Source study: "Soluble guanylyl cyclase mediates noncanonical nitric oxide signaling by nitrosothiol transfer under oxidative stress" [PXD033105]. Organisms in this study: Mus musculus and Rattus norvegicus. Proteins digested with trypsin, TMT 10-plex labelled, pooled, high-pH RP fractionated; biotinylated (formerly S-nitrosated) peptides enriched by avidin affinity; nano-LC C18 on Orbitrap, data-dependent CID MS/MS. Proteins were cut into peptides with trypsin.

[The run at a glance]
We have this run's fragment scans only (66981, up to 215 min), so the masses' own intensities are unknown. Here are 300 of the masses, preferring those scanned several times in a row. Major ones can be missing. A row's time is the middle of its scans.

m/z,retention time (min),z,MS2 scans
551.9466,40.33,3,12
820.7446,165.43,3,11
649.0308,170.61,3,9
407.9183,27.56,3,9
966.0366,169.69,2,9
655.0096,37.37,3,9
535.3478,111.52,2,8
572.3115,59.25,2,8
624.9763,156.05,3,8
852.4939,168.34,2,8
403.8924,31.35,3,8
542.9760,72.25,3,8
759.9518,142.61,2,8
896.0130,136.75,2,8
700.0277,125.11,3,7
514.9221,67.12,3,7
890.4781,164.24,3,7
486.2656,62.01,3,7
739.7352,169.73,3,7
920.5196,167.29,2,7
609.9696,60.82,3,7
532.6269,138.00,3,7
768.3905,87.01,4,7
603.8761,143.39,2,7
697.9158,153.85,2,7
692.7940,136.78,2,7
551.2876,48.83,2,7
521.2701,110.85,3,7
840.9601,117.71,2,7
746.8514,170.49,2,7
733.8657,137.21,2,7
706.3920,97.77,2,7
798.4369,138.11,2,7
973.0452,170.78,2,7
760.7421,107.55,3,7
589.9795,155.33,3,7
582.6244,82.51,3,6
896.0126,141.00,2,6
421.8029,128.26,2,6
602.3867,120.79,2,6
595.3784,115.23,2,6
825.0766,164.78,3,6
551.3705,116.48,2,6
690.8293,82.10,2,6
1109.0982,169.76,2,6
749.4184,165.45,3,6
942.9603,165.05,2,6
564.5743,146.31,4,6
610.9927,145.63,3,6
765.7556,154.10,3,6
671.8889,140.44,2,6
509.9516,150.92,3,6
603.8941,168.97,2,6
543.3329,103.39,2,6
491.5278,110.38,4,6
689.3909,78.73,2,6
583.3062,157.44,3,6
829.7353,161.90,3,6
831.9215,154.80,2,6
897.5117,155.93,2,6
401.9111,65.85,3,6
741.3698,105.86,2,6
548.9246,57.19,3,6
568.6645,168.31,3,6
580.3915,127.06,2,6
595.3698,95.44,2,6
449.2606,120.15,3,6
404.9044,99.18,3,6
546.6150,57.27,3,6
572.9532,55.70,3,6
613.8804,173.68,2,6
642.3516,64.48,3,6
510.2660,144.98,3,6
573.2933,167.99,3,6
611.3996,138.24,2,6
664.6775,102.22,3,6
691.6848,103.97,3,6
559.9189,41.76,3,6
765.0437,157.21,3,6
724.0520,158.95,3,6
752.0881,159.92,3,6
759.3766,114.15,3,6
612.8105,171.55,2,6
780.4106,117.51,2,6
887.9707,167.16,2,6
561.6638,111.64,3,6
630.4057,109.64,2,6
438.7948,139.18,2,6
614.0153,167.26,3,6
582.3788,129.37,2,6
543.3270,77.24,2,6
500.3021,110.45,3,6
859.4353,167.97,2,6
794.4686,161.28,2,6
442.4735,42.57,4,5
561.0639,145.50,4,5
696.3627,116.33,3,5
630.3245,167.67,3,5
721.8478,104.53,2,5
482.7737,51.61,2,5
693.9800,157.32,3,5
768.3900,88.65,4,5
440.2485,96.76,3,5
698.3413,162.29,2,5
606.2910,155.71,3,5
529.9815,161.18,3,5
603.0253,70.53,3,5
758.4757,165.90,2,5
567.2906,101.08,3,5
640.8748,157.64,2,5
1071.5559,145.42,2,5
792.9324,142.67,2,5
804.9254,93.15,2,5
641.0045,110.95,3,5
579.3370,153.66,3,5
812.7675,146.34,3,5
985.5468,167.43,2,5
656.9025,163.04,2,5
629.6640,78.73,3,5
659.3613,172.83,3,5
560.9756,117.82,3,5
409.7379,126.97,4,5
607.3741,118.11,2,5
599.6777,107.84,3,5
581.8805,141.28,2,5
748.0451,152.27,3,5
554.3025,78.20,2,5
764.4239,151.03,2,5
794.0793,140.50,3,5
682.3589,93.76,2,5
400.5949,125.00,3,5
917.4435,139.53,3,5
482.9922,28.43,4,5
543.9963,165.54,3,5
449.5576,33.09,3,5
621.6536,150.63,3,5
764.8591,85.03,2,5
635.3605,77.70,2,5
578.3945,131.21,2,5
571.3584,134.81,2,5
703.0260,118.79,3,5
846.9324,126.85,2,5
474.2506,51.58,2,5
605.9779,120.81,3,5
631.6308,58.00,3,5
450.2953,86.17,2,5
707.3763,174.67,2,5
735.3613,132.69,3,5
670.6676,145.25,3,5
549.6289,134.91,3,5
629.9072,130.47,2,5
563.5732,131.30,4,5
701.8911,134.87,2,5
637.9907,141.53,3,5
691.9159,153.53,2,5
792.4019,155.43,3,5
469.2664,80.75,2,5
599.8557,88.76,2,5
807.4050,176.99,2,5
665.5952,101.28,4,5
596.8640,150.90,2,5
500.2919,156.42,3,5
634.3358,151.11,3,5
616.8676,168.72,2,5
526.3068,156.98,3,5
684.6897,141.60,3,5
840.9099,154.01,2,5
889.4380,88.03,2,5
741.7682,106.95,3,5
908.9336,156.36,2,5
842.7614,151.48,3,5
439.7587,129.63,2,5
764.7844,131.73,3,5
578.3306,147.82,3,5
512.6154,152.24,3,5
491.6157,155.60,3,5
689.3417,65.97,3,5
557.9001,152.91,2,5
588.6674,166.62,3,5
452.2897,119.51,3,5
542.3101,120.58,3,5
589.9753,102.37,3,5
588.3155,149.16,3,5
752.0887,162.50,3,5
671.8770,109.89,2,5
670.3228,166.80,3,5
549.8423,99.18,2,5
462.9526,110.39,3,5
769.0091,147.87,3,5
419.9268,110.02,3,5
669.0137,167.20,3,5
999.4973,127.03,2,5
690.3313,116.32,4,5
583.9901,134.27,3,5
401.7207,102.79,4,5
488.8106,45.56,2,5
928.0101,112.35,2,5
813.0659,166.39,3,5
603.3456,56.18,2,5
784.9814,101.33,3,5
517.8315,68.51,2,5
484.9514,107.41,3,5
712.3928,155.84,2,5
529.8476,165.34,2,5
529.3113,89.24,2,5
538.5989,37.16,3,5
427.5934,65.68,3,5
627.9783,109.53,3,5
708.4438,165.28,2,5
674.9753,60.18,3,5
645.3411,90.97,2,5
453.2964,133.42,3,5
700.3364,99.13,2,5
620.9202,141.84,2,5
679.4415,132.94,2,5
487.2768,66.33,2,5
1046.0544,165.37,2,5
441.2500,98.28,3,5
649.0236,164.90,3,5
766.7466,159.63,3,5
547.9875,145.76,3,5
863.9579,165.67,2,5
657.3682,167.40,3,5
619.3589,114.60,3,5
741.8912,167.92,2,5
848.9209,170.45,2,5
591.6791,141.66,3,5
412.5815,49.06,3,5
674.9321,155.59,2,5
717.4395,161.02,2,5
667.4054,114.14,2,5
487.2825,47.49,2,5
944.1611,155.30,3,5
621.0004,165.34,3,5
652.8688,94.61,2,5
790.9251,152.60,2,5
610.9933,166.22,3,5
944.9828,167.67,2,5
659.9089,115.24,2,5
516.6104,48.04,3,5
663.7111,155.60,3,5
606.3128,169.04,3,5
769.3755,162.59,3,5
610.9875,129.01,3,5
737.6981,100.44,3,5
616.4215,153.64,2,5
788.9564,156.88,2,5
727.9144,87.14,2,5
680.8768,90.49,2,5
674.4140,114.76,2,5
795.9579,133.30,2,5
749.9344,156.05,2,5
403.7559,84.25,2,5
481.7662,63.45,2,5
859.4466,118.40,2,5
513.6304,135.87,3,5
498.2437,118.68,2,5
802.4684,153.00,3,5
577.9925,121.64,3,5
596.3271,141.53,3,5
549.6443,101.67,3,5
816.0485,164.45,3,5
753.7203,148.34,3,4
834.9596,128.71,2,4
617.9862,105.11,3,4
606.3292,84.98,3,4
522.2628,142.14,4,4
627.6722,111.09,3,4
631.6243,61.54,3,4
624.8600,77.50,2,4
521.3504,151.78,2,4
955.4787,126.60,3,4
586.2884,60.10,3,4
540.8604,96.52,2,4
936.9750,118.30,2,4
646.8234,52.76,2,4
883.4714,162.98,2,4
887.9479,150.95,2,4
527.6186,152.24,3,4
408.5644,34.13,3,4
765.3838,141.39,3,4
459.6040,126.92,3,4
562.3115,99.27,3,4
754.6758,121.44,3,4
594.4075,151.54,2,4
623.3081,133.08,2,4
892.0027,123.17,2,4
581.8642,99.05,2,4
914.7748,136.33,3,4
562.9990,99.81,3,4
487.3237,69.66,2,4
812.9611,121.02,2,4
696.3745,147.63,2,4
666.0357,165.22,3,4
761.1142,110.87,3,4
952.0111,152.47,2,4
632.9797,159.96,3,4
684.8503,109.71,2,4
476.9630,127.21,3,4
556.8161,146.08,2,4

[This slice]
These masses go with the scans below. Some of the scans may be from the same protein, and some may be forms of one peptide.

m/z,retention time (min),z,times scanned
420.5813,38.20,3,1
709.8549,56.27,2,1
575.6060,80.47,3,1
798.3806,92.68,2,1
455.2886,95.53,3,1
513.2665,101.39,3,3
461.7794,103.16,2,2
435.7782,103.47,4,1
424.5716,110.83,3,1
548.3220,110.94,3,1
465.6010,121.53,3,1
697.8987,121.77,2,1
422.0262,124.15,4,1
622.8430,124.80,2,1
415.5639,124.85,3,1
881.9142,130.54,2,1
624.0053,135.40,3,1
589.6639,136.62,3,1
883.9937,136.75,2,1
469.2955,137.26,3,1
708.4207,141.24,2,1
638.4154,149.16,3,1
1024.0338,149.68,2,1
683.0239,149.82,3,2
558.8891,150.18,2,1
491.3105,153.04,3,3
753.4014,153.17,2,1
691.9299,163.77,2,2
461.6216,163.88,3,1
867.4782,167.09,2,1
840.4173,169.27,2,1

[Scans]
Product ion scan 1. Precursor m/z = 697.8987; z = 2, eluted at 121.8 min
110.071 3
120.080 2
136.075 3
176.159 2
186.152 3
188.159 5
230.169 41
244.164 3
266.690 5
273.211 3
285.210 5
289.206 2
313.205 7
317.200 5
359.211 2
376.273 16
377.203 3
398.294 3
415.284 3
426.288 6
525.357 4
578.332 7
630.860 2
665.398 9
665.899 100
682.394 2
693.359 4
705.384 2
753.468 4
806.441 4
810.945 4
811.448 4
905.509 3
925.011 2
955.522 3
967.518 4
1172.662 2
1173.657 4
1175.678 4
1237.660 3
Peaks accounted for:
y1+: 376.273
y3+: 578.332
y4+: 693.359
y5+: 806.441
y6+: 905.509
b1+: 377.203
b2-CH4SO+: 426.288
b3-CH4SO+: 525.357
b5-CH4SO+: 753.468
b7-CH4SO+: 955.522
precursor-CH4SO++: 665.899
intact tag: 230.169
Possible peptides:
#1 [TMT6plex]-M[Oxidation]LVLDSDK[TMT6plex] (prob. 90%)
Source protein: Mitogen-activated protein kinase 14 (Mapk14, P70618, Rattus norvegicus)

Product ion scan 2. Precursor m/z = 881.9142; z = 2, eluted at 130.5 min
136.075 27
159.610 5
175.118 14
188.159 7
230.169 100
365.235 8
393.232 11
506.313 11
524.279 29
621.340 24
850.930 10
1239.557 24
Peaks accounted for:
y1+: 175.118
y4+: 524.279
b1+: 393.232
b2+: 506.313
b3+: 621.340
b9+: 1239.557
a1+: 365.235
imm. Y: 136.075
intact tag: 230.169
Possible peptides:
#1 [TMT6plex]-YLDSTEDADSYVR (prob. 90%)
Source protein: Sprouty-related, EVH1 domain-containing protein 2 (Spred2, Q3C2P8, Rattus norvegicus)

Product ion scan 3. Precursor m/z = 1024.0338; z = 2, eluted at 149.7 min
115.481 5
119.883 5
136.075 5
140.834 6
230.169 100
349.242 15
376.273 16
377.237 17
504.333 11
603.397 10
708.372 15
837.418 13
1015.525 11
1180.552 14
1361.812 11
Peaks accounted for:
y1+: 376.273
y2+: 504.333
y3+: 603.397
b1+: 377.237
b4+: 708.372
b5+: 837.418
b8+: 1180.552
a1+: 349.242
precursor-NH3++: 1015.525
imm. Y: 136.075
intact tag: 230.169
Possible peptides:
#1 [TMT6plex]-FTTEEEVDYTVQK[TMT6plex] (prob. 99%)
Source protein: Cysteine desulfurase (Nfs1, Q99P39, Rattus norvegicus)

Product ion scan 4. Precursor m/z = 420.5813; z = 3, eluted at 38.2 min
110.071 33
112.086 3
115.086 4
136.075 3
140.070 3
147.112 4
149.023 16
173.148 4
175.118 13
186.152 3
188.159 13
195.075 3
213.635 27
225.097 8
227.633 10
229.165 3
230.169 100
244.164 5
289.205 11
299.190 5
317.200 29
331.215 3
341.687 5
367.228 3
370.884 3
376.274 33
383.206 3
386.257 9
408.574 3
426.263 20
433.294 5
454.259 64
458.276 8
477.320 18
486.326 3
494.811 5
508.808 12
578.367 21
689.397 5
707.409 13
Peaks accounted for:
y1+: 376.274
y2+: 477.320
y3+: 578.367
y4+: 707.409
b1+: 317.200
b2+: 454.259
b2++: 227.633
b4++: 341.687
y4-H2O+: 689.397
b5-H2O++: 383.206
a1+: 289.205
a2+: 426.263
imm. H: 110.071
intact tag: 230.169
Possible peptides:
#1 [TMT6plex]-SHVETTK[TMT6plex] (prob. 99%)
Source protein: Melanoma-associated antigen E1 (Magee1, A1A5P9, Rattus norvegicus)

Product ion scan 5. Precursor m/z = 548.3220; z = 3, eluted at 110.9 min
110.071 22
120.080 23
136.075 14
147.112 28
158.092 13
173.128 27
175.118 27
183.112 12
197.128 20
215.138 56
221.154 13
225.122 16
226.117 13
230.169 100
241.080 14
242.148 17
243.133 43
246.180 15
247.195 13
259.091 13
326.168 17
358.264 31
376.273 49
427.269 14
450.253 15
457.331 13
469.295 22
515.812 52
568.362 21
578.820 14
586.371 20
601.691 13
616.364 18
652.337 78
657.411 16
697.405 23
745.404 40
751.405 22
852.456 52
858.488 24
Peaks accounted for: no ion series assigned
Possible peptides: unidentified

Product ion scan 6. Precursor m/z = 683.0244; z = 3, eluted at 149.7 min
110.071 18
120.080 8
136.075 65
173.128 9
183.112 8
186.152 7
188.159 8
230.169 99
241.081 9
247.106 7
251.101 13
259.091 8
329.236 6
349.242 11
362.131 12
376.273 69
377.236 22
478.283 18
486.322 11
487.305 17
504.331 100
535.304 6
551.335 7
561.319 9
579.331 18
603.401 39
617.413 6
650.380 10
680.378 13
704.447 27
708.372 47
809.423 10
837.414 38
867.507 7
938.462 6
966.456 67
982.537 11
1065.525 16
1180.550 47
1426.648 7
The same neutral mass as scan 3, in a different charge state and at about the same time. The peaks in common include that scan's b1+, b4+, b5+, b8+, y1+, y2+ and y3+.
Peaks accounted for:
y1+: 376.273
y2+: 504.331
y3+: 603.401
y4+: 704.447
y5+: 867.507
y6+: 982.537
b1+: 377.236
b2+: 478.283
b3+: 579.331
b4+: 708.372
b5+: 837.414
b6+: 966.456
b7+: 1065.525
b8+: 1180.550
y2-H2O+: 486.322
y2-NH3+: 487.305
b3-H2O+: 561.319
b10-H2O+: 1426.648
a1+: 349.242
a3+: 551.335
a4+: 680.378
a5+: 809.423
a6+: 938.462
int. EE-H2O: 241.081
int. EE: 259.091
imm. F: 120.080
imm. Y: 136.075
intact tag: 230.169
Possible peptides:
#1 [TMT6plex]-FTTEEEVDYTVQK[TMT6plex] (prob. 99%)
Source protein: Cysteine desulfurase (Nfs1, Q99P39, Rattus norvegicus)

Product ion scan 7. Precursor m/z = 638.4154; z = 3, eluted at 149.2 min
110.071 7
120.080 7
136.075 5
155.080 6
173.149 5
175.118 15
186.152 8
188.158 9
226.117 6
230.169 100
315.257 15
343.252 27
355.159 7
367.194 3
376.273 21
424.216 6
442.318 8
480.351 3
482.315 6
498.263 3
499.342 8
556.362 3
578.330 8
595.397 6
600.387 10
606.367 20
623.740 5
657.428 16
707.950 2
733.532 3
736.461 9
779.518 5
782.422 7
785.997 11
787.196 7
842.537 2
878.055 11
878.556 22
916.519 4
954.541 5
Peaks accounted for:
y1+: 376.273
y2+: 733.532
y4++: 480.351
y8++: 657.428
y9++: 707.950
y10++: 736.461
y11++: 785.997
b1+: 343.252
b2+: 442.318
b3+: 499.342
b4+: 600.387
b8+: 954.541
a1+: 315.257
int. PGA: 226.117
int. PGAE: 355.159
intact tag: 230.169
Possible peptides:
#1 [TMT6plex]-LVGTPGAELLK[TMT6plex]K[TMT6plex] (prob. 99%)
Source protein: Mitogen-activated protein kinase 14 (Mapk14, P70618, Rattus norvegicus)

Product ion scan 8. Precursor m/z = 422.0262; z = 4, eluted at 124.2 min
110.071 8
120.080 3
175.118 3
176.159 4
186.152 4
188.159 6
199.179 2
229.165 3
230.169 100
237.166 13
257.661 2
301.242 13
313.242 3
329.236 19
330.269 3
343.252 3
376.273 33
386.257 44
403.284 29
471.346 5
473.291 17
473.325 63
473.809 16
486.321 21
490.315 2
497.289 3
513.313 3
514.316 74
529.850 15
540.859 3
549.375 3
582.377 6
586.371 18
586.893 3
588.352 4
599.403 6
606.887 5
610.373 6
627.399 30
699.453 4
Peaks accounted for:
y1+: 376.273
y2+: 473.325
y2++: 237.166
y3+: 588.352
y5++: 529.850
b1+: 329.236
b2+: 386.257
b3+: 514.316
b4+: 627.399
b6++: 549.375
b7++: 606.887
b3-NH3+: 497.289
b4-NH3+: 610.373
b6-NH3++: 540.859
a1+: 301.242
a3+: 486.321
a4+: 599.403
int. LK[TMT6plex]: 471.346
int. K[TMT6plex]D: 473.291
int. LK[TMT6plex]D: 586.371
int. LLK[TMT6plex]D: 699.453
intact tag: 230.169
Possible peptides:
#1 [TMT6plex]-VGQLLK[TMT6plex]DPK[TMT6plex] (prob. 99%)
Source protein: ATP synthase peripheral stalk subunit OSCP, mitochondrial (Atp5po, Q06647, Rattus norvegicus)

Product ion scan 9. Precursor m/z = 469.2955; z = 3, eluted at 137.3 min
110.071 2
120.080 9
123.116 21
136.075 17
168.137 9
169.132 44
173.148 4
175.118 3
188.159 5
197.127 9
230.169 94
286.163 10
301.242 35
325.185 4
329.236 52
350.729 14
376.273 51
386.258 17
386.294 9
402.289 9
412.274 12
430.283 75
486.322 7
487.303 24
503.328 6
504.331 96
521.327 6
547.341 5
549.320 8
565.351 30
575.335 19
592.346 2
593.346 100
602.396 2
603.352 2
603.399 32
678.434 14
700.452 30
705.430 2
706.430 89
Peaks accounted for:
y1+: 376.273
y2+: 504.331
y3+: 603.399
y4+: 700.452
y4++: 350.729
b1+: 329.236
b2+: 430.283
b3+: 593.346
b4+: 706.430
y2-H2O+: 486.322
y2-NH3+: 487.303
b2-H2O+: 412.274
b3-H2O+: 575.335
a1+: 301.242
a2+: 402.289
a3+: 565.351
a4+: 678.434
int. PV-CO: 169.132
int. PV: 197.127
int. PVQ: 325.185
imm. Y: 136.075
intact tag: 230.169
Possible peptides:
#1 [TMT6plex]-VTYLPVQK[TMT6plex] (prob. 99%)
Source protein: Cysteine desulfurase (Nfs1, Q99P39, Rattus norvegicus)

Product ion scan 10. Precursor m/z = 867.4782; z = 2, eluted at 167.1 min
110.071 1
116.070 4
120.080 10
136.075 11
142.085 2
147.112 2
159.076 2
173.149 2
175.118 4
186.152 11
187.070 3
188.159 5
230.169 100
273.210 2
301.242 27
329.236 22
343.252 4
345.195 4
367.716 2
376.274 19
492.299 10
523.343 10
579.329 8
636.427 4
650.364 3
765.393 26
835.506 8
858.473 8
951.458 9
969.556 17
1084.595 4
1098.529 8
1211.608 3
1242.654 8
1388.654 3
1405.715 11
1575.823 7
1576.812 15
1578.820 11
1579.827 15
Peaks accounted for:
y1+: 376.274
y2+: 523.343
y3+: 636.427
y6+: 969.556
y7+: 1084.595
y9+: 1242.654
y10+: 1405.715
b1+: 329.236
b2+: 492.299
b3+: 579.329
b4+: 650.364
b5+: 765.393
b7+: 951.458
b8+: 1098.529
b9+: 1211.608
a1+: 301.242
precursor-H2O++: 858.473
int. SA: 159.076
int. AD: 187.070
imm. F: 120.080
imm. Y: 136.075
intact tag: 230.169
Possible peptides:
#1 [TMT6plex]-VYSADGEFLFK[TMT6plex] (prob. 99%)
Source protein: Tripartite motif-containing protein 3 (Trim3, O70277, Rattus norvegicus)

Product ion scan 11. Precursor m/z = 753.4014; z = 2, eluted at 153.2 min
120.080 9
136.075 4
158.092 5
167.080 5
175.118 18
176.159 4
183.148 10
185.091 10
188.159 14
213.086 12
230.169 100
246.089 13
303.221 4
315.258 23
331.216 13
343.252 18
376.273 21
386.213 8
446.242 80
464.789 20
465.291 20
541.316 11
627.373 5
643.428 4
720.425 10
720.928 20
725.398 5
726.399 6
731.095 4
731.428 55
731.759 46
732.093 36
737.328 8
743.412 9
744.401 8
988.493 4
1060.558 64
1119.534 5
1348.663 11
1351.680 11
Peaks accounted for:
y1+: 175.118
y10+: 1060.558
b1+: 331.216
b2+: 446.242
b5+: 743.412
b8+: 988.493
b9+: 1119.534
y1-NH3+: 158.092
b5-H2O+: 725.398
a1+: 303.221
precursor-H2O++: 744.401
int. MGG: 246.089
intact tag: 230.169
Possible peptides:
#1 [TMT6plex]-TDPSIMGGMIVR (prob. 99%)
Source protein: ATP synthase peripheral stalk subunit OSCP, mitochondrial (Atp5po, Q06647, Rattus norvegicus)

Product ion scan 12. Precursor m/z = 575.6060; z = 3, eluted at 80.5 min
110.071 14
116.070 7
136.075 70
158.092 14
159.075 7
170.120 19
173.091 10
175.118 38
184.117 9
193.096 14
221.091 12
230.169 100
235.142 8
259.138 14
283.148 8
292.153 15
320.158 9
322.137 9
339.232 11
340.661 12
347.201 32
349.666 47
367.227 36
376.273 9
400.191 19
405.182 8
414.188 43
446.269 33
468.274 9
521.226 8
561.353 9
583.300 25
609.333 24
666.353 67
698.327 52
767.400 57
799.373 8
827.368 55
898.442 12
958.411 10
Peaks accounted for:
y1+: 175.118
y3+: 347.201
y4+: 446.269
y5+: 609.333
y6+: 666.353
y7+: 767.400
y8+: 898.442
b1+: 367.227
b1++: 184.117
b2+: 468.274
b3+: 583.300
b3++: 292.153
b4+: 698.327
b4++: 349.666
b5+: 827.368
b5++: 414.188
b6+: 958.411
y1-NH3+: 158.092
y2-NH3+: 259.138
b3-H2O++: 283.148
b4-H2O++: 340.661
b5-H2O++: 405.182
b7-H2O++: 521.226
a1+: 339.232
a5+: 799.373
int. TG: 159.075
int. AT: 173.091
int. GY-CO: 193.096
int. GY: 221.091
int. GYV: 320.158
int. TGY: 322.137
imm. H: 110.071
imm. Y: 136.075
intact tag: 230.169
Possible peptides:
#1 [TMT6plex]-HTDDEMTGYVATR (prob. 99%)
Source protein: Mitogen-activated protein kinase 14 (Mapk14, P70618, Rattus norvegicus)

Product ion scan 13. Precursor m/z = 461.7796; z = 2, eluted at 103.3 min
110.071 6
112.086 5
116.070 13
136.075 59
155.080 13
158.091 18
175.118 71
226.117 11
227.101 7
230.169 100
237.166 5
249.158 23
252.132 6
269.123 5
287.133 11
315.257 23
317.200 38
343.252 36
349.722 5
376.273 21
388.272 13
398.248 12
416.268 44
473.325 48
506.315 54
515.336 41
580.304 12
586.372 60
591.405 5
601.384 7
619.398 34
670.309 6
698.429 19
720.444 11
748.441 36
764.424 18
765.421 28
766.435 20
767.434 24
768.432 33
Peaks accounted for: no ion series assigned
Possible peptides: unassigned

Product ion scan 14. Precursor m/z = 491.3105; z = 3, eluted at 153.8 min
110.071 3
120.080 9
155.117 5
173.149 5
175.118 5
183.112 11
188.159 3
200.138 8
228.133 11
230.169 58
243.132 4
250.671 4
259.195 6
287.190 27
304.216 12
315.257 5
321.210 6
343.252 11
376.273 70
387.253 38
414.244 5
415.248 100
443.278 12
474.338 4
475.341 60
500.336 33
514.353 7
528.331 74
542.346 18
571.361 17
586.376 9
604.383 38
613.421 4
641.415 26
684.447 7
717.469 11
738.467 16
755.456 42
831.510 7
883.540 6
Peaks accounted for:
y1+: 376.273
y2+: 475.341
y3+: 604.383
y4+: 717.469
y5+: 831.510
b1+: 287.190
b2+: 415.248
b3+: 528.331
b4+: 641.415
b5+: 755.456
y3-H2O+: 586.376
a1+: 259.195
a2+: 387.253
a3+: 500.336
a4+: 613.421
int. LN-CO: 200.138
int. LN: 228.133
int. LE: 243.132
intact tag: 230.169
Possible peptides:
#1 [TMT6plex]-GQILNLEVK[TMT6plex] (prob. 99%)
Source protein: ATP synthase peripheral stalk subunit OSCP, mitochondrial (Atp5po, Q06647, Rattus norvegicus)

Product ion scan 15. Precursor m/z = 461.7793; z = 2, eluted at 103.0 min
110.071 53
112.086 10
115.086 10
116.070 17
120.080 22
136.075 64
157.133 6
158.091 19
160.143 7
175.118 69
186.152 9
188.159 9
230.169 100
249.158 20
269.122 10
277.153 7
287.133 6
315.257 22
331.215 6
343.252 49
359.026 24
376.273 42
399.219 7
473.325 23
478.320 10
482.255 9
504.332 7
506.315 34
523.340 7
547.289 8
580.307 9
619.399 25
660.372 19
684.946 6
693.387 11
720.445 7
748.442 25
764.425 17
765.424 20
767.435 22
Peaks accounted for: no ion series assigned
Possible peptides: no peptide assigned

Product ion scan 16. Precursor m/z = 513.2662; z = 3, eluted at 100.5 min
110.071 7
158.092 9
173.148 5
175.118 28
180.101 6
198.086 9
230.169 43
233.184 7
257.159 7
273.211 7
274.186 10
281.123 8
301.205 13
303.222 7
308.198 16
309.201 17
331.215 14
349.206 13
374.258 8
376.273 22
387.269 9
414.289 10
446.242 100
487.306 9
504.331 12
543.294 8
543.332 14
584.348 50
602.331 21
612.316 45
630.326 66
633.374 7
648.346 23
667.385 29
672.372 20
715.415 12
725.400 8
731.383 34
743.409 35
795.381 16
Against scan 11, this peptide measures about 31.99 Da heavier. Recurring here: scan 11's b1+, b2+, b5+ and y1+.
Peaks accounted for:
y1+: 175.118
y2+: 274.186
y3+: 387.269
y6+: 648.346
y7+: 795.381
b1+: 331.215
b2+: 446.242
b3+: 543.294
b4+: 630.326
b5+: 743.409
y1-NH3+: 158.092
y2-NH3+: 257.159
y6-CH4SO+: 584.348
y7-CH4SO+: 731.383
b4-H2O+: 612.316
b5-H2O+: 725.400
a1+: 303.222
a4+: 602.331
a5+: 715.415
intact tag: 230.169
Possible peptides:
#1 [TMT6plex]-TDPSIM[Oxidation]GGM[Oxidation]IVR (prob. 99%)
Source protein: ATP synthase peripheral stalk subunit OSCP, mitochondrial (Atp5po, Q06647, Rattus norvegicus)

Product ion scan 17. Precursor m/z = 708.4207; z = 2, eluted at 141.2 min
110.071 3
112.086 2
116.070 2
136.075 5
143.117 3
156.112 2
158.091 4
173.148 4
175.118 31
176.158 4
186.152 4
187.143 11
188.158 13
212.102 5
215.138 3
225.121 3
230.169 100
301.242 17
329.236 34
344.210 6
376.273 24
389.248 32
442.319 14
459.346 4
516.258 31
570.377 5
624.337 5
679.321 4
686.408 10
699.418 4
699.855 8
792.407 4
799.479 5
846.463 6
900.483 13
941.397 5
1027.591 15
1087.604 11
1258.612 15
Peaks accounted for:
y1+: 175.118
y3+: 389.248
y7+: 846.463
y9+: 1087.604
b1+: 329.236
b2+: 442.319
b3+: 570.377
b5+: 799.479
b7+: 1027.591
y1-NH3+: 158.091
a1+: 301.242
precursor-H2O++: 699.418
imm. R-NH3: 112.086
intact tag: 230.169
Possible peptides:
#1 [TMT6plex]-VLQTQLDTLR (prob. 99%)
Source protein: Tripartite motif-containing protein 3 (Trim3, O70277, Rattus norvegicus)
Further peaks fit a co-eluting peptide: [TMT6plex]-NGDYLC[Methylthio]VK[TMT6plex], 2+, precursor 708.37. Ions: y1+ 376.273, b3+ 516.258, y3+ 624.337, b4+ 679.321, b5+ 792.407, y5+ 900.483, b6+ 941.397

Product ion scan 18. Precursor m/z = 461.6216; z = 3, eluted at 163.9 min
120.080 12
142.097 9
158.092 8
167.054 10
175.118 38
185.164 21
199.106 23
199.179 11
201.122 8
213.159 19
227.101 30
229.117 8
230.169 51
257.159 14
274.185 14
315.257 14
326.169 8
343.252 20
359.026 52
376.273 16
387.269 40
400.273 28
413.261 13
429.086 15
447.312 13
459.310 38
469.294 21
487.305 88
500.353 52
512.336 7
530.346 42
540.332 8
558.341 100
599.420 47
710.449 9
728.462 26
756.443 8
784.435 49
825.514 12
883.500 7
Peaks accounted for:
y1+: 175.118
y2+: 274.185
y3+: 387.269
y4+: 500.353
y5+: 599.420
y6+: 728.462
y7+: 825.514
y7++: 413.261
b1+: 343.252
b2+: 400.273
b3+: 487.305
b4+: 558.341
b6+: 784.435
b7+: 883.500
y1-NH3+: 158.092
y2-NH3+: 257.159
y6-H2O+: 710.449
b3-H2O+: 469.294
b4-H2O+: 540.332
a1+: 315.257
a3+: 459.310
a4+: 530.346
a6+: 756.443
int. VL-CO: 185.164
int. PE-CO: 199.106
int. EV-CO: 201.122
int. VL: 213.159
int. PE: 227.101
int. EV: 229.117
int. PEV: 326.169
intact tag: 230.169
Possible peptides:
#1 [TMT6plex]-LGSAPEVLLVR (prob. 99%)
Source protein: Tripartite motif-containing protein 3 (Trim3, O70277, Rattus norvegicus)

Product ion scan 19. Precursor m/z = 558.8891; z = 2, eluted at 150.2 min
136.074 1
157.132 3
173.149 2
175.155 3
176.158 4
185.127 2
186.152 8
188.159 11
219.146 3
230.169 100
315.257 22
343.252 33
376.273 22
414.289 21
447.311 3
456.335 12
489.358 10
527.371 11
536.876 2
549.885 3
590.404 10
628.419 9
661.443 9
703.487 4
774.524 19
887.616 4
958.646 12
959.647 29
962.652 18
Peaks accounted for: no ion series assigned
Possible peptides: none found

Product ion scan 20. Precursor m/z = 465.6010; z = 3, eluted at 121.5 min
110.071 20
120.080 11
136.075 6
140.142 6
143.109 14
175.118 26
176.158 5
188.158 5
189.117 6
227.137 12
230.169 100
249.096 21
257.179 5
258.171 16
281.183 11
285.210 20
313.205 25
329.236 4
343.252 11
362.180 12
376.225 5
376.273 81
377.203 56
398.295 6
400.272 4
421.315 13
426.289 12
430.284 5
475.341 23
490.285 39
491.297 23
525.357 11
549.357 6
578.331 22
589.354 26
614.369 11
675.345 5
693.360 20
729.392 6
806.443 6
Same neutral mass as scan 1, in a different charge state and at about the same time. Shared peaks include scan 1's b1+, y1+, y3+, y4+ and y5+.
Peaks accounted for:
y1+: 376.273
y2+: 491.297
y3+: 578.331
y4+: 693.360
y5+: 806.443
b1+: 377.203
b2+: 490.285
b3+: 589.354
y4-H2O+: 675.345
b2-CH4SO+: 426.289
b3-CH4SO+: 525.357
intact tag: 230.169
Possible peptides:
#1 [TMT6plex]-M[Oxidation]LVLDSDK[TMT6plex] (prob. 99%)
Source protein: Mitogen-activated protein kinase 14 (Mapk14, P70618, Rattus norvegicus)

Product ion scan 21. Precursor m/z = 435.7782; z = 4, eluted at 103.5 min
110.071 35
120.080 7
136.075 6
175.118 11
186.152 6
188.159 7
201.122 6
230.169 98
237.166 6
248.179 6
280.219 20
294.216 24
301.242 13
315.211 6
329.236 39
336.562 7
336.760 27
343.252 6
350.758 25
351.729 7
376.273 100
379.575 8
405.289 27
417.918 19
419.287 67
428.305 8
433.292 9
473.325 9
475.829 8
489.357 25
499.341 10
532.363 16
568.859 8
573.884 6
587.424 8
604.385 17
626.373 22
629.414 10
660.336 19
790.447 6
Peaks accounted for:
y1+: 376.273
y2+: 489.357
y3+: 604.385
y5+: 790.447
b1+: 587.424
b1++: 294.216
b2++: 350.758
b3++: 419.287
b4++: 475.829
b5+++: 336.562
b6++: 568.859
b6+++: 379.575
b7++: 626.373
b7+++: 417.918
imm. H: 110.071
intact tag: 230.169
Possible peptides:
#1 [TMT6plex]-K[TMT6plex]IHLGEDLK[TMT6plex] (prob. 98%)
Source protein: Mitochondrial ubiquitin ligase activator of NFKB 1 (Mul1, Q8VCM5, Mus musculus)

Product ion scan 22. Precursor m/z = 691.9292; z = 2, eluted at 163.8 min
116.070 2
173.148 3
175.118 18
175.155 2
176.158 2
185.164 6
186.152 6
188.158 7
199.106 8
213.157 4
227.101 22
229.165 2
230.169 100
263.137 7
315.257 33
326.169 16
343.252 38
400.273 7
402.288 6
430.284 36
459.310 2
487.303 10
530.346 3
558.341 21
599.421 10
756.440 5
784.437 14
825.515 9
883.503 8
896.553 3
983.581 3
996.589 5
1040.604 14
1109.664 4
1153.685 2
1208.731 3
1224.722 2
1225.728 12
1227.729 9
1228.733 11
Same neutral mass as scan 18, at another charge and at about the same time. The peaks in common include scan 18's b2+, b3+, b4+, b6+, b7+, y1+, y5+ and y7+.
Peaks accounted for:
y1+: 175.118
y5+: 599.421
y7+: 825.515
y8+: 896.553
y9+: 983.581
y10+: 1040.604
b1+: 343.252
b2+: 400.273
b3+: 487.303
b4+: 558.341
b6+: 784.437
b7+: 883.503
b8+: 996.589
b9+: 1109.664
b10+: 1208.731
a1+: 315.257
a3+: 459.310
a4+: 530.346
a6+: 756.440
int. VL-CO: 185.164
int. PE-CO: 199.106
int. VL: 213.157
int. PE: 227.101
int. PEV: 326.169
intact tag: 230.169
Possible peptides:
#1 [TMT6plex]-LGSAPEVLLVR (prob. 99%)
Source protein: Tripartite motif-containing protein 3 (Trim3, O70277, Rattus norvegicus)

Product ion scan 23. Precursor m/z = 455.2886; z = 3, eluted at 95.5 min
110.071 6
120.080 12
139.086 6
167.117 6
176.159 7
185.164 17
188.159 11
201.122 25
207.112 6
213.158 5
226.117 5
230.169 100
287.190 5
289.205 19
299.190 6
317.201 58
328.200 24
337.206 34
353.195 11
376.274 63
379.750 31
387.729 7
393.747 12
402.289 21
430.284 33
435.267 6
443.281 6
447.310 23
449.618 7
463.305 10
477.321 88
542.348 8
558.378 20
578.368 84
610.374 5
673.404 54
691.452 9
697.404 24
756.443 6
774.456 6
Peaks accounted for:
y1+: 376.274
y2+: 477.321
y3+: 578.368
y4+: 691.452
b2+: 201.122
b3+: 558.378
b4+: 673.404
b4++: 337.206
b5++: 393.747
b4-H2O++: 328.200
b6-H2O++: 435.267
intact tag: 230.169
Possible peptides:
#1 SLK[TMT6plex]DITTK[TMT6plex] (prob. 99%)
Source protein: ATP synthase peripheral stalk subunit OSCP, mitochondrial (Atp5po, Q06647, Rattus norvegicus)

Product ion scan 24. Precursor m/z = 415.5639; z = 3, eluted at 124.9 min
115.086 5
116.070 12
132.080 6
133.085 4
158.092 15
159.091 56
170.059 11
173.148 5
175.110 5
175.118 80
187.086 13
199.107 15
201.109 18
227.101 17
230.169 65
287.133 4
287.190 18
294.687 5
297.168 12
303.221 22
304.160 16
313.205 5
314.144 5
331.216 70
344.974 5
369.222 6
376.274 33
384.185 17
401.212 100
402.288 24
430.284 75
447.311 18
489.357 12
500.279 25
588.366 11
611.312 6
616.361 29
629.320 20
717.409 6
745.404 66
Peaks accounted for:
y1+: 175.118
y2+: 304.160
y3+: 401.212
y3++: 201.109
y4+: 500.279
y5+: 629.320
b1+: 331.216
b2+: 430.284
b3+: 616.361
b4+: 745.404
y1-NH3+: 158.092
y2-NH3+: 287.133
y3-NH3+: 384.185
y5-H2O+: 611.312
a1+: 303.221
a2+: 402.288
a3+: 588.366
a4+: 717.409
int. PE-CO: 199.107
int. PE: 227.101
imm. W: 159.091
intact tag: 230.169
Possible peptides:
#1 [TMT6plex]-TVWEVPER (prob. 99%)
Source protein: Mitogen-activated protein kinase 14 (Mapk14, P70618, Rattus norvegicus)

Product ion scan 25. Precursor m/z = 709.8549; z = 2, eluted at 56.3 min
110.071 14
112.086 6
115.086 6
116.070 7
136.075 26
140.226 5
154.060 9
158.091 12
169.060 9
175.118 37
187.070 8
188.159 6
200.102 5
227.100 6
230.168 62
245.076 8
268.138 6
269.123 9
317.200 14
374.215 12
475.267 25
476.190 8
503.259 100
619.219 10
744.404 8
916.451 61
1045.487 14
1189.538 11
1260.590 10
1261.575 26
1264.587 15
Peaks accounted for:
y1+: 175.118
y3+: 374.215
b1+: 317.200
b3+: 503.259
b5+: 744.404
b7+: 916.451
b8+: 1045.487
y1-NH3+: 158.091
a3+: 475.267
int. GE-H2O: 169.060
int. GE: 187.070
int. AQ: 200.102
int. DE: 245.076
imm. R-NH3: 112.086
intact tag: 230.168
Possible peptides:
#1 [TMT6plex]-SGELQGDEAQR (prob. 99%)
Source protein: Solute carrier organic anion transporter family member 3A1 (Slco3a1, Q99N02, Rattus norvegicus)

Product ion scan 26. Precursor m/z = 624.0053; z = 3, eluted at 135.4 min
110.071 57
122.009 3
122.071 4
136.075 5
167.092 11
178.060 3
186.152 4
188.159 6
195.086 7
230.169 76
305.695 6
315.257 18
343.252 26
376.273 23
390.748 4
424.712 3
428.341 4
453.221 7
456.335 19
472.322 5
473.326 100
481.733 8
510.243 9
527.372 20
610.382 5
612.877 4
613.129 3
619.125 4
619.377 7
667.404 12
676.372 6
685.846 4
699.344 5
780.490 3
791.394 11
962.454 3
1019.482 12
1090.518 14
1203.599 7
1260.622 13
Peaks accounted for:
y1+: 376.273
y2+: 473.326
y3+: 610.382
y3++: 305.695
y4+: 667.404
y5+: 780.490
y5++: 390.748
b1+: 343.252
b2+: 456.335
b3+: 527.372
b4+: 676.372
b5+: 791.394
b8+: 962.454
b9+: 1019.482
b10+: 1090.518
b11+: 1203.599
b12+: 1260.622
b13++: 699.344
a1+: 315.257
a2+: 428.341
int. GH-CO: 167.092
int. GH: 195.086
imm. H: 110.071
intact tag: 230.169
Possible peptides:
#1 [TMT6plex]-IIAC[Methylthio]DGGGGALGHPK[TMT6plex] (prob. 99%)
Source protein: NADH dehydrogenase [ubiquinone] iron-sulfur protein 6, mitochondrial (Ndufs6, P52504, Rattus norvegicus)

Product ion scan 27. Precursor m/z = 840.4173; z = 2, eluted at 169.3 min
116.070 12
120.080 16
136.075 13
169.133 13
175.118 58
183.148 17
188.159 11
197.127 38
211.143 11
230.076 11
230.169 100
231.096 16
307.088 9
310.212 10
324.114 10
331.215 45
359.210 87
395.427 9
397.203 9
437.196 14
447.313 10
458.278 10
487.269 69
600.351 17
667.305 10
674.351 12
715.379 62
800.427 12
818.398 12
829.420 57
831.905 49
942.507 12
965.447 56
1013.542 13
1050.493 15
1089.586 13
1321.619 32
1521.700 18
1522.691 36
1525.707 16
Peaks accounted for:
y1+: 175.118
y2+: 324.114
y3+: 437.196
y8+: 965.447
y11+: 1321.619
b1+: 359.210
b2+: 487.269
b3+: 600.351
b4+: 715.379
b5+: 829.420
b6+: 942.507
b7+: 1013.542
y2-NH3+: 307.088
a1+: 331.215
precursor-NH3++: 831.905
int. DN: 230.076
int. TE: 231.096
intact tag: 230.169
Possible peptides:
#1 [TMT6plex]-EQIDNLATELC[Methylthio]R (prob. 99%)
Source protein: SNARE-associated protein Snapin (Snapin, P60192, Rattus norvegicus)

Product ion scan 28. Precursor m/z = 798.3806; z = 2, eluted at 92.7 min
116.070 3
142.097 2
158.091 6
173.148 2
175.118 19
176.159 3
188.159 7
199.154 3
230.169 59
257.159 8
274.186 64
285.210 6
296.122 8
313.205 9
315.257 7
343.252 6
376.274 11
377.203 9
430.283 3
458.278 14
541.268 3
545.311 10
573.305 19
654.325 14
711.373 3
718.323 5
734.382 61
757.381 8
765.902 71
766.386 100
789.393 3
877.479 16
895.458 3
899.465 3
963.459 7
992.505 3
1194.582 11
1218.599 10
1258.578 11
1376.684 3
Peaks accounted for:
y1+: 175.118
y2+: 274.186
b1+: 343.252
b2+: 458.278
b3+: 573.305
b7+: 963.459
y1-NH3+: 158.091
y2-NH3+: 257.159
y7-CH4SO+: 711.373
b7-CH4SO+: 899.465
b10-CH4SO+: 1258.578
a1+: 315.257
a2+: 430.283
a3+: 545.311
intact tag: 230.169
Possible peptides:
#1 [TMT6plex]-IDDM[Oxidation]TAAPM[Oxidation]DVR (prob. 99%)
Source protein: Replication protein A 32 kDa subunit (Rpa2, Q63528, Rattus norvegicus)
Further peaks fit a co-eluting peptide: [TMT6plex]-M[Oxidation]PEDGLSEDK[TMT6plex], 2+, precursor 797.90. Ions: y1+ 376.274, b4+ 718.323, y6+ 877.479, y7+ 992.505, y9+ 1218.599

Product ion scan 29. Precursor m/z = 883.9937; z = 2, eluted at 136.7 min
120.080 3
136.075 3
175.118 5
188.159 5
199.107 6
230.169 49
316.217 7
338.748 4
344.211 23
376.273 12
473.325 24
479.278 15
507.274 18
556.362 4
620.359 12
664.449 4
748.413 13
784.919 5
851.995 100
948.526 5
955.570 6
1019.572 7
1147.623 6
Peaks accounted for:
y1+: 376.273
y2+: 473.325
b1+: 344.211
b2+: 507.274
b3+: 620.359
b4+: 748.413
b6+: 948.526
b7+: 1019.572
b8+: 1147.623
y3-CH4SO+: 556.362
y7-CH4SO+: 955.570
a1+: 316.217
a2+: 479.278
precursor-CH4SO++: 851.995
imm. Y: 136.075
intact tag: 230.169
Possible peptides:
#1 [TMT6plex]-NYIQSLAQM[Oxidation]PK[TMT6plex] (prob. 99%)
Source protein: Mitogen-activated protein kinase 14 (Mapk14, P70618, Rattus norvegicus)

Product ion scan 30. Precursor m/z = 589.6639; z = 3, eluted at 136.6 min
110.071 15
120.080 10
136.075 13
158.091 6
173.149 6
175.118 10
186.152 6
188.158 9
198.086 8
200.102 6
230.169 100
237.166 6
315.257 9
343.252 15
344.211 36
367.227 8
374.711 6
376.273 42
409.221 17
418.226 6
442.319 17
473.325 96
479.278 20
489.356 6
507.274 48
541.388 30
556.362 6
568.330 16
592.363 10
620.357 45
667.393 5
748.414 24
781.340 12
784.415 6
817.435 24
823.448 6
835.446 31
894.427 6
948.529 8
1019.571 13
Same neutral mass as scan 29, at another charge and at about the same time. Shared peaks include that scan's b1+, b2+, b3+, b4+, b6+, b7+, y1+ and y2+.
Peaks accounted for:
y1+: 376.273
y2+: 473.325
y2++: 237.166
y4++: 374.711
b1+: 344.211
b2+: 507.274
b3+: 620.357
b4+: 748.414
b5+: 835.446
b6+: 948.529
b7+: 1019.571
y3-CH4SO+: 556.362
b5-H2O+: 817.435
a2+: 479.278
a3+: 592.363
precursor-CH4SO+++: 568.330
int. AQ: 200.102
imm. Y: 136.075
intact tag: 230.169
Possible peptides:
#1 [TMT6plex]-NYIQSLAQM[Oxidation]PK[TMT6plex] (prob. 99%)
Source protein: Mitogen-activated protein kinase 14 (Mapk14, P70618, Rattus norvegicus)

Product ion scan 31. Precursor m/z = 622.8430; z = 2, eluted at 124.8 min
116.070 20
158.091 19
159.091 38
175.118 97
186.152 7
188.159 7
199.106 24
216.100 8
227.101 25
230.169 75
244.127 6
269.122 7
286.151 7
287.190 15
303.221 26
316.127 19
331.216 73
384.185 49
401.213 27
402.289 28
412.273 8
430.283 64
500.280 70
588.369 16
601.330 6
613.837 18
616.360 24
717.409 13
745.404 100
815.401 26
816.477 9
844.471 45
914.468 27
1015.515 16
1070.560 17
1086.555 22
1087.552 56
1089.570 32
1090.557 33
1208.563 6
The same neutral mass as scan 24, in a different charge state and at about the same time. The peaks in common include that scan's b1+, b2+, b3+, b4+, y1+, y3+ and y4+.
Peaks accounted for:
y1+: 175.118
y3+: 401.213
y4+: 500.280
y6+: 815.401
y7+: 914.468
b1+: 331.216
b2+: 430.283
b3+: 616.360
b4+: 745.404
b5+: 844.471
b7+: 1070.560
y1-NH3+: 158.091
y2-H2O+: 286.151
y3-NH3+: 384.185
b2-H2O+: 412.273
a1+: 303.221
a2+: 402.289
a3+: 588.369
a4+: 717.409
a5+: 816.477
precursor-H2O++: 613.837
int. PE-CO: 199.106
int. PE: 227.101
int. WE: 316.127
imm. W: 159.091
intact tag: 230.169
Possible peptides:
#1 [TMT6plex]-TVWEVPER (prob. 99%)
Source protein: Mitogen-activated protein kinase 14 (Mapk14, P70618, Rattus norvegicus)

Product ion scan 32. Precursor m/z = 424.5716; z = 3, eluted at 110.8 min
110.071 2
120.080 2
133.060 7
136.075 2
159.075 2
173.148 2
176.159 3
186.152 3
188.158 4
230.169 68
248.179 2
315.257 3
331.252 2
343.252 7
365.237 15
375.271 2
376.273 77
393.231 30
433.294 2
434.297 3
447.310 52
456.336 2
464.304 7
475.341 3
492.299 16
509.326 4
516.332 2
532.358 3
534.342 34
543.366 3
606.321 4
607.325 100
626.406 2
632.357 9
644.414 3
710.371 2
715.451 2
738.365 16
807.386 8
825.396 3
Peaks accounted for:
y1+: 376.273
y2+: 447.310
y3+: 534.342
b1+: 393.231
b2+: 492.299
b3+: 607.325
b4+: 738.365
b5+: 825.396
y3-H2O+: 516.332
b5-H2O+: 807.386
a1+: 365.237
a2+: 464.304
a4+: 710.371
int. SA: 159.075
imm. Y: 136.075
intact tag: 230.169
Possible peptides:
#1 [TMT6plex]-YVDMSAK[TMT6plex] (prob. 99%)
Source protein: ATP synthase peripheral stalk subunit OSCP, mitochondrial (Atp5po, Q06647, Rattus norvegicus)

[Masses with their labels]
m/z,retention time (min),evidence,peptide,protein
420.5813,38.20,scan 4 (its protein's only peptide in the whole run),[TMT6plex]-SHVETTK[TMT6plex],Magee1 (rests on one peptide)
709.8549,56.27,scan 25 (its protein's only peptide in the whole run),[TMT6plex]-SGELQGDEAQR,Slco3a1 (rests on one peptide)
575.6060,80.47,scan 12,[TMT6plex]-HTDDEMTGYVATR,Mapk14
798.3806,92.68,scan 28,[TMT6plex]-IDDM[Oxidation]TAAPM[Oxidation]DVR,Rpa2
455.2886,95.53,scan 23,SLK[TMT6plex]DITTK[TMT6plex],Atp5po
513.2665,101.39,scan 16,[TMT6plex]-TDPSIM[Oxidation]GGM[Oxidation]IVR,Atp5po
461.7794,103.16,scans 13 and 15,unknown,-
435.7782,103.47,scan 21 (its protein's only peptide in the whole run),[TMT6plex]-K[TMT6plex]IHLGEDLK[TMT6plex],Mul1 (rests on one peptide)
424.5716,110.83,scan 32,[TMT6plex]-YVDMSAK[TMT6plex],Atp5po
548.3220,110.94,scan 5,unknown,-
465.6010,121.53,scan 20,[TMT6plex]-M[Oxidation]LVLDSDK[TMT6plex],Mapk14
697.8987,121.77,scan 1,[TMT6plex]-M[Oxidation]LVLDSDK[TMT6plex],Mapk14
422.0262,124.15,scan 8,[TMT6plex]-VGQLLK[TMT6plex]DPK[TMT6plex],Atp5po
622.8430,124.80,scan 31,[TMT6plex]-TVWEVPER,Mapk14
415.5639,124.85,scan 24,[TMT6plex]-TVWEVPER,Mapk14
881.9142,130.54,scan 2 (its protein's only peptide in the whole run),[TMT6plex]-YLDSTEDADSYVR,Spred2 (rests on one peptide)
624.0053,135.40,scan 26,[TMT6plex]-IIAC[Methylthio]DGGGGALGHPK[TMT6plex],Ndufs6
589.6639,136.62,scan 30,[TMT6plex]-NYIQSLAQM[Oxidation]PK[TMT6plex],Mapk14
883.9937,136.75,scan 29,[TMT6plex]-NYIQSLAQM[Oxidation]PK[TMT6plex],Mapk14
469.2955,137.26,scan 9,[TMT6plex]-VTYLPVQK[TMT6plex],Nfs1
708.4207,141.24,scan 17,[TMT6plex]-VLQTQLDTLR,Trim3
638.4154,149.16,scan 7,[TMT6plex]-LVGTPGAELLK[TMT6plex]K[TMT6plex],Mapk14
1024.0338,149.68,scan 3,[TMT6plex]-FTTEEEVDYTVQK[TMT6plex],Nfs1
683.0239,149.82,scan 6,[TMT6plex]-FTTEEEVDYTVQK[TMT6plex],Nfs1
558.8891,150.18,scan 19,unknown,-
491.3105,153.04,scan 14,[TMT6plex]-GQILNLEVK[TMT6plex],Atp5po
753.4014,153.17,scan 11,[TMT6plex]-TDPSIMGGMIVR,Atp5po
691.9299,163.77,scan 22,[TMT6plex]-LGSAPEVLLVR,Trim3
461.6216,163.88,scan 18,[TMT6plex]-LGSAPEVLLVR,Trim3
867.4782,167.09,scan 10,[TMT6plex]-VYSADGEFLFK[TMT6plex],Trim3
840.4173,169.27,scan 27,[TMT6plex]-EQIDNLATELC[Methylthio]R,Snapin

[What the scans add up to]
- Scans 1, 7, 12, 20, 24, 29, 30 and 31: 5 peptides of Mitogen-activated protein kinase 14 (Mapk14, P70618, Rattus norvegicus). These scans cover residues 16-23, 174-186, 238-249, 257-267 and 288-295 of its 360 residues.
- Scans 3, 6 and 9: 2 peptides of Cysteine desulfurase (Nfs1, Q99P39, Rattus norvegicus). These scans cover residues 167-174 and 407-419 of its 451 residues.
- Scans 8, 11, 14, 16, 23 and 32: 5 peptides of ATP synthase peripheral stalk subunit OSCP, mitochondrial (Atp5po, Q06647, Rattus norvegicus). These scans cover residues 65-73, 91-98, 168-188 and 193-199 of its 213 residues.
- Scans 10, 17, 18 and 22: 3 peptides of Tripartite motif-containing protein 3 (Trim3, O70277, Rattus norvegicus). These scans cover residues 233-242, 261-271 and 648-658 of its 744 residues.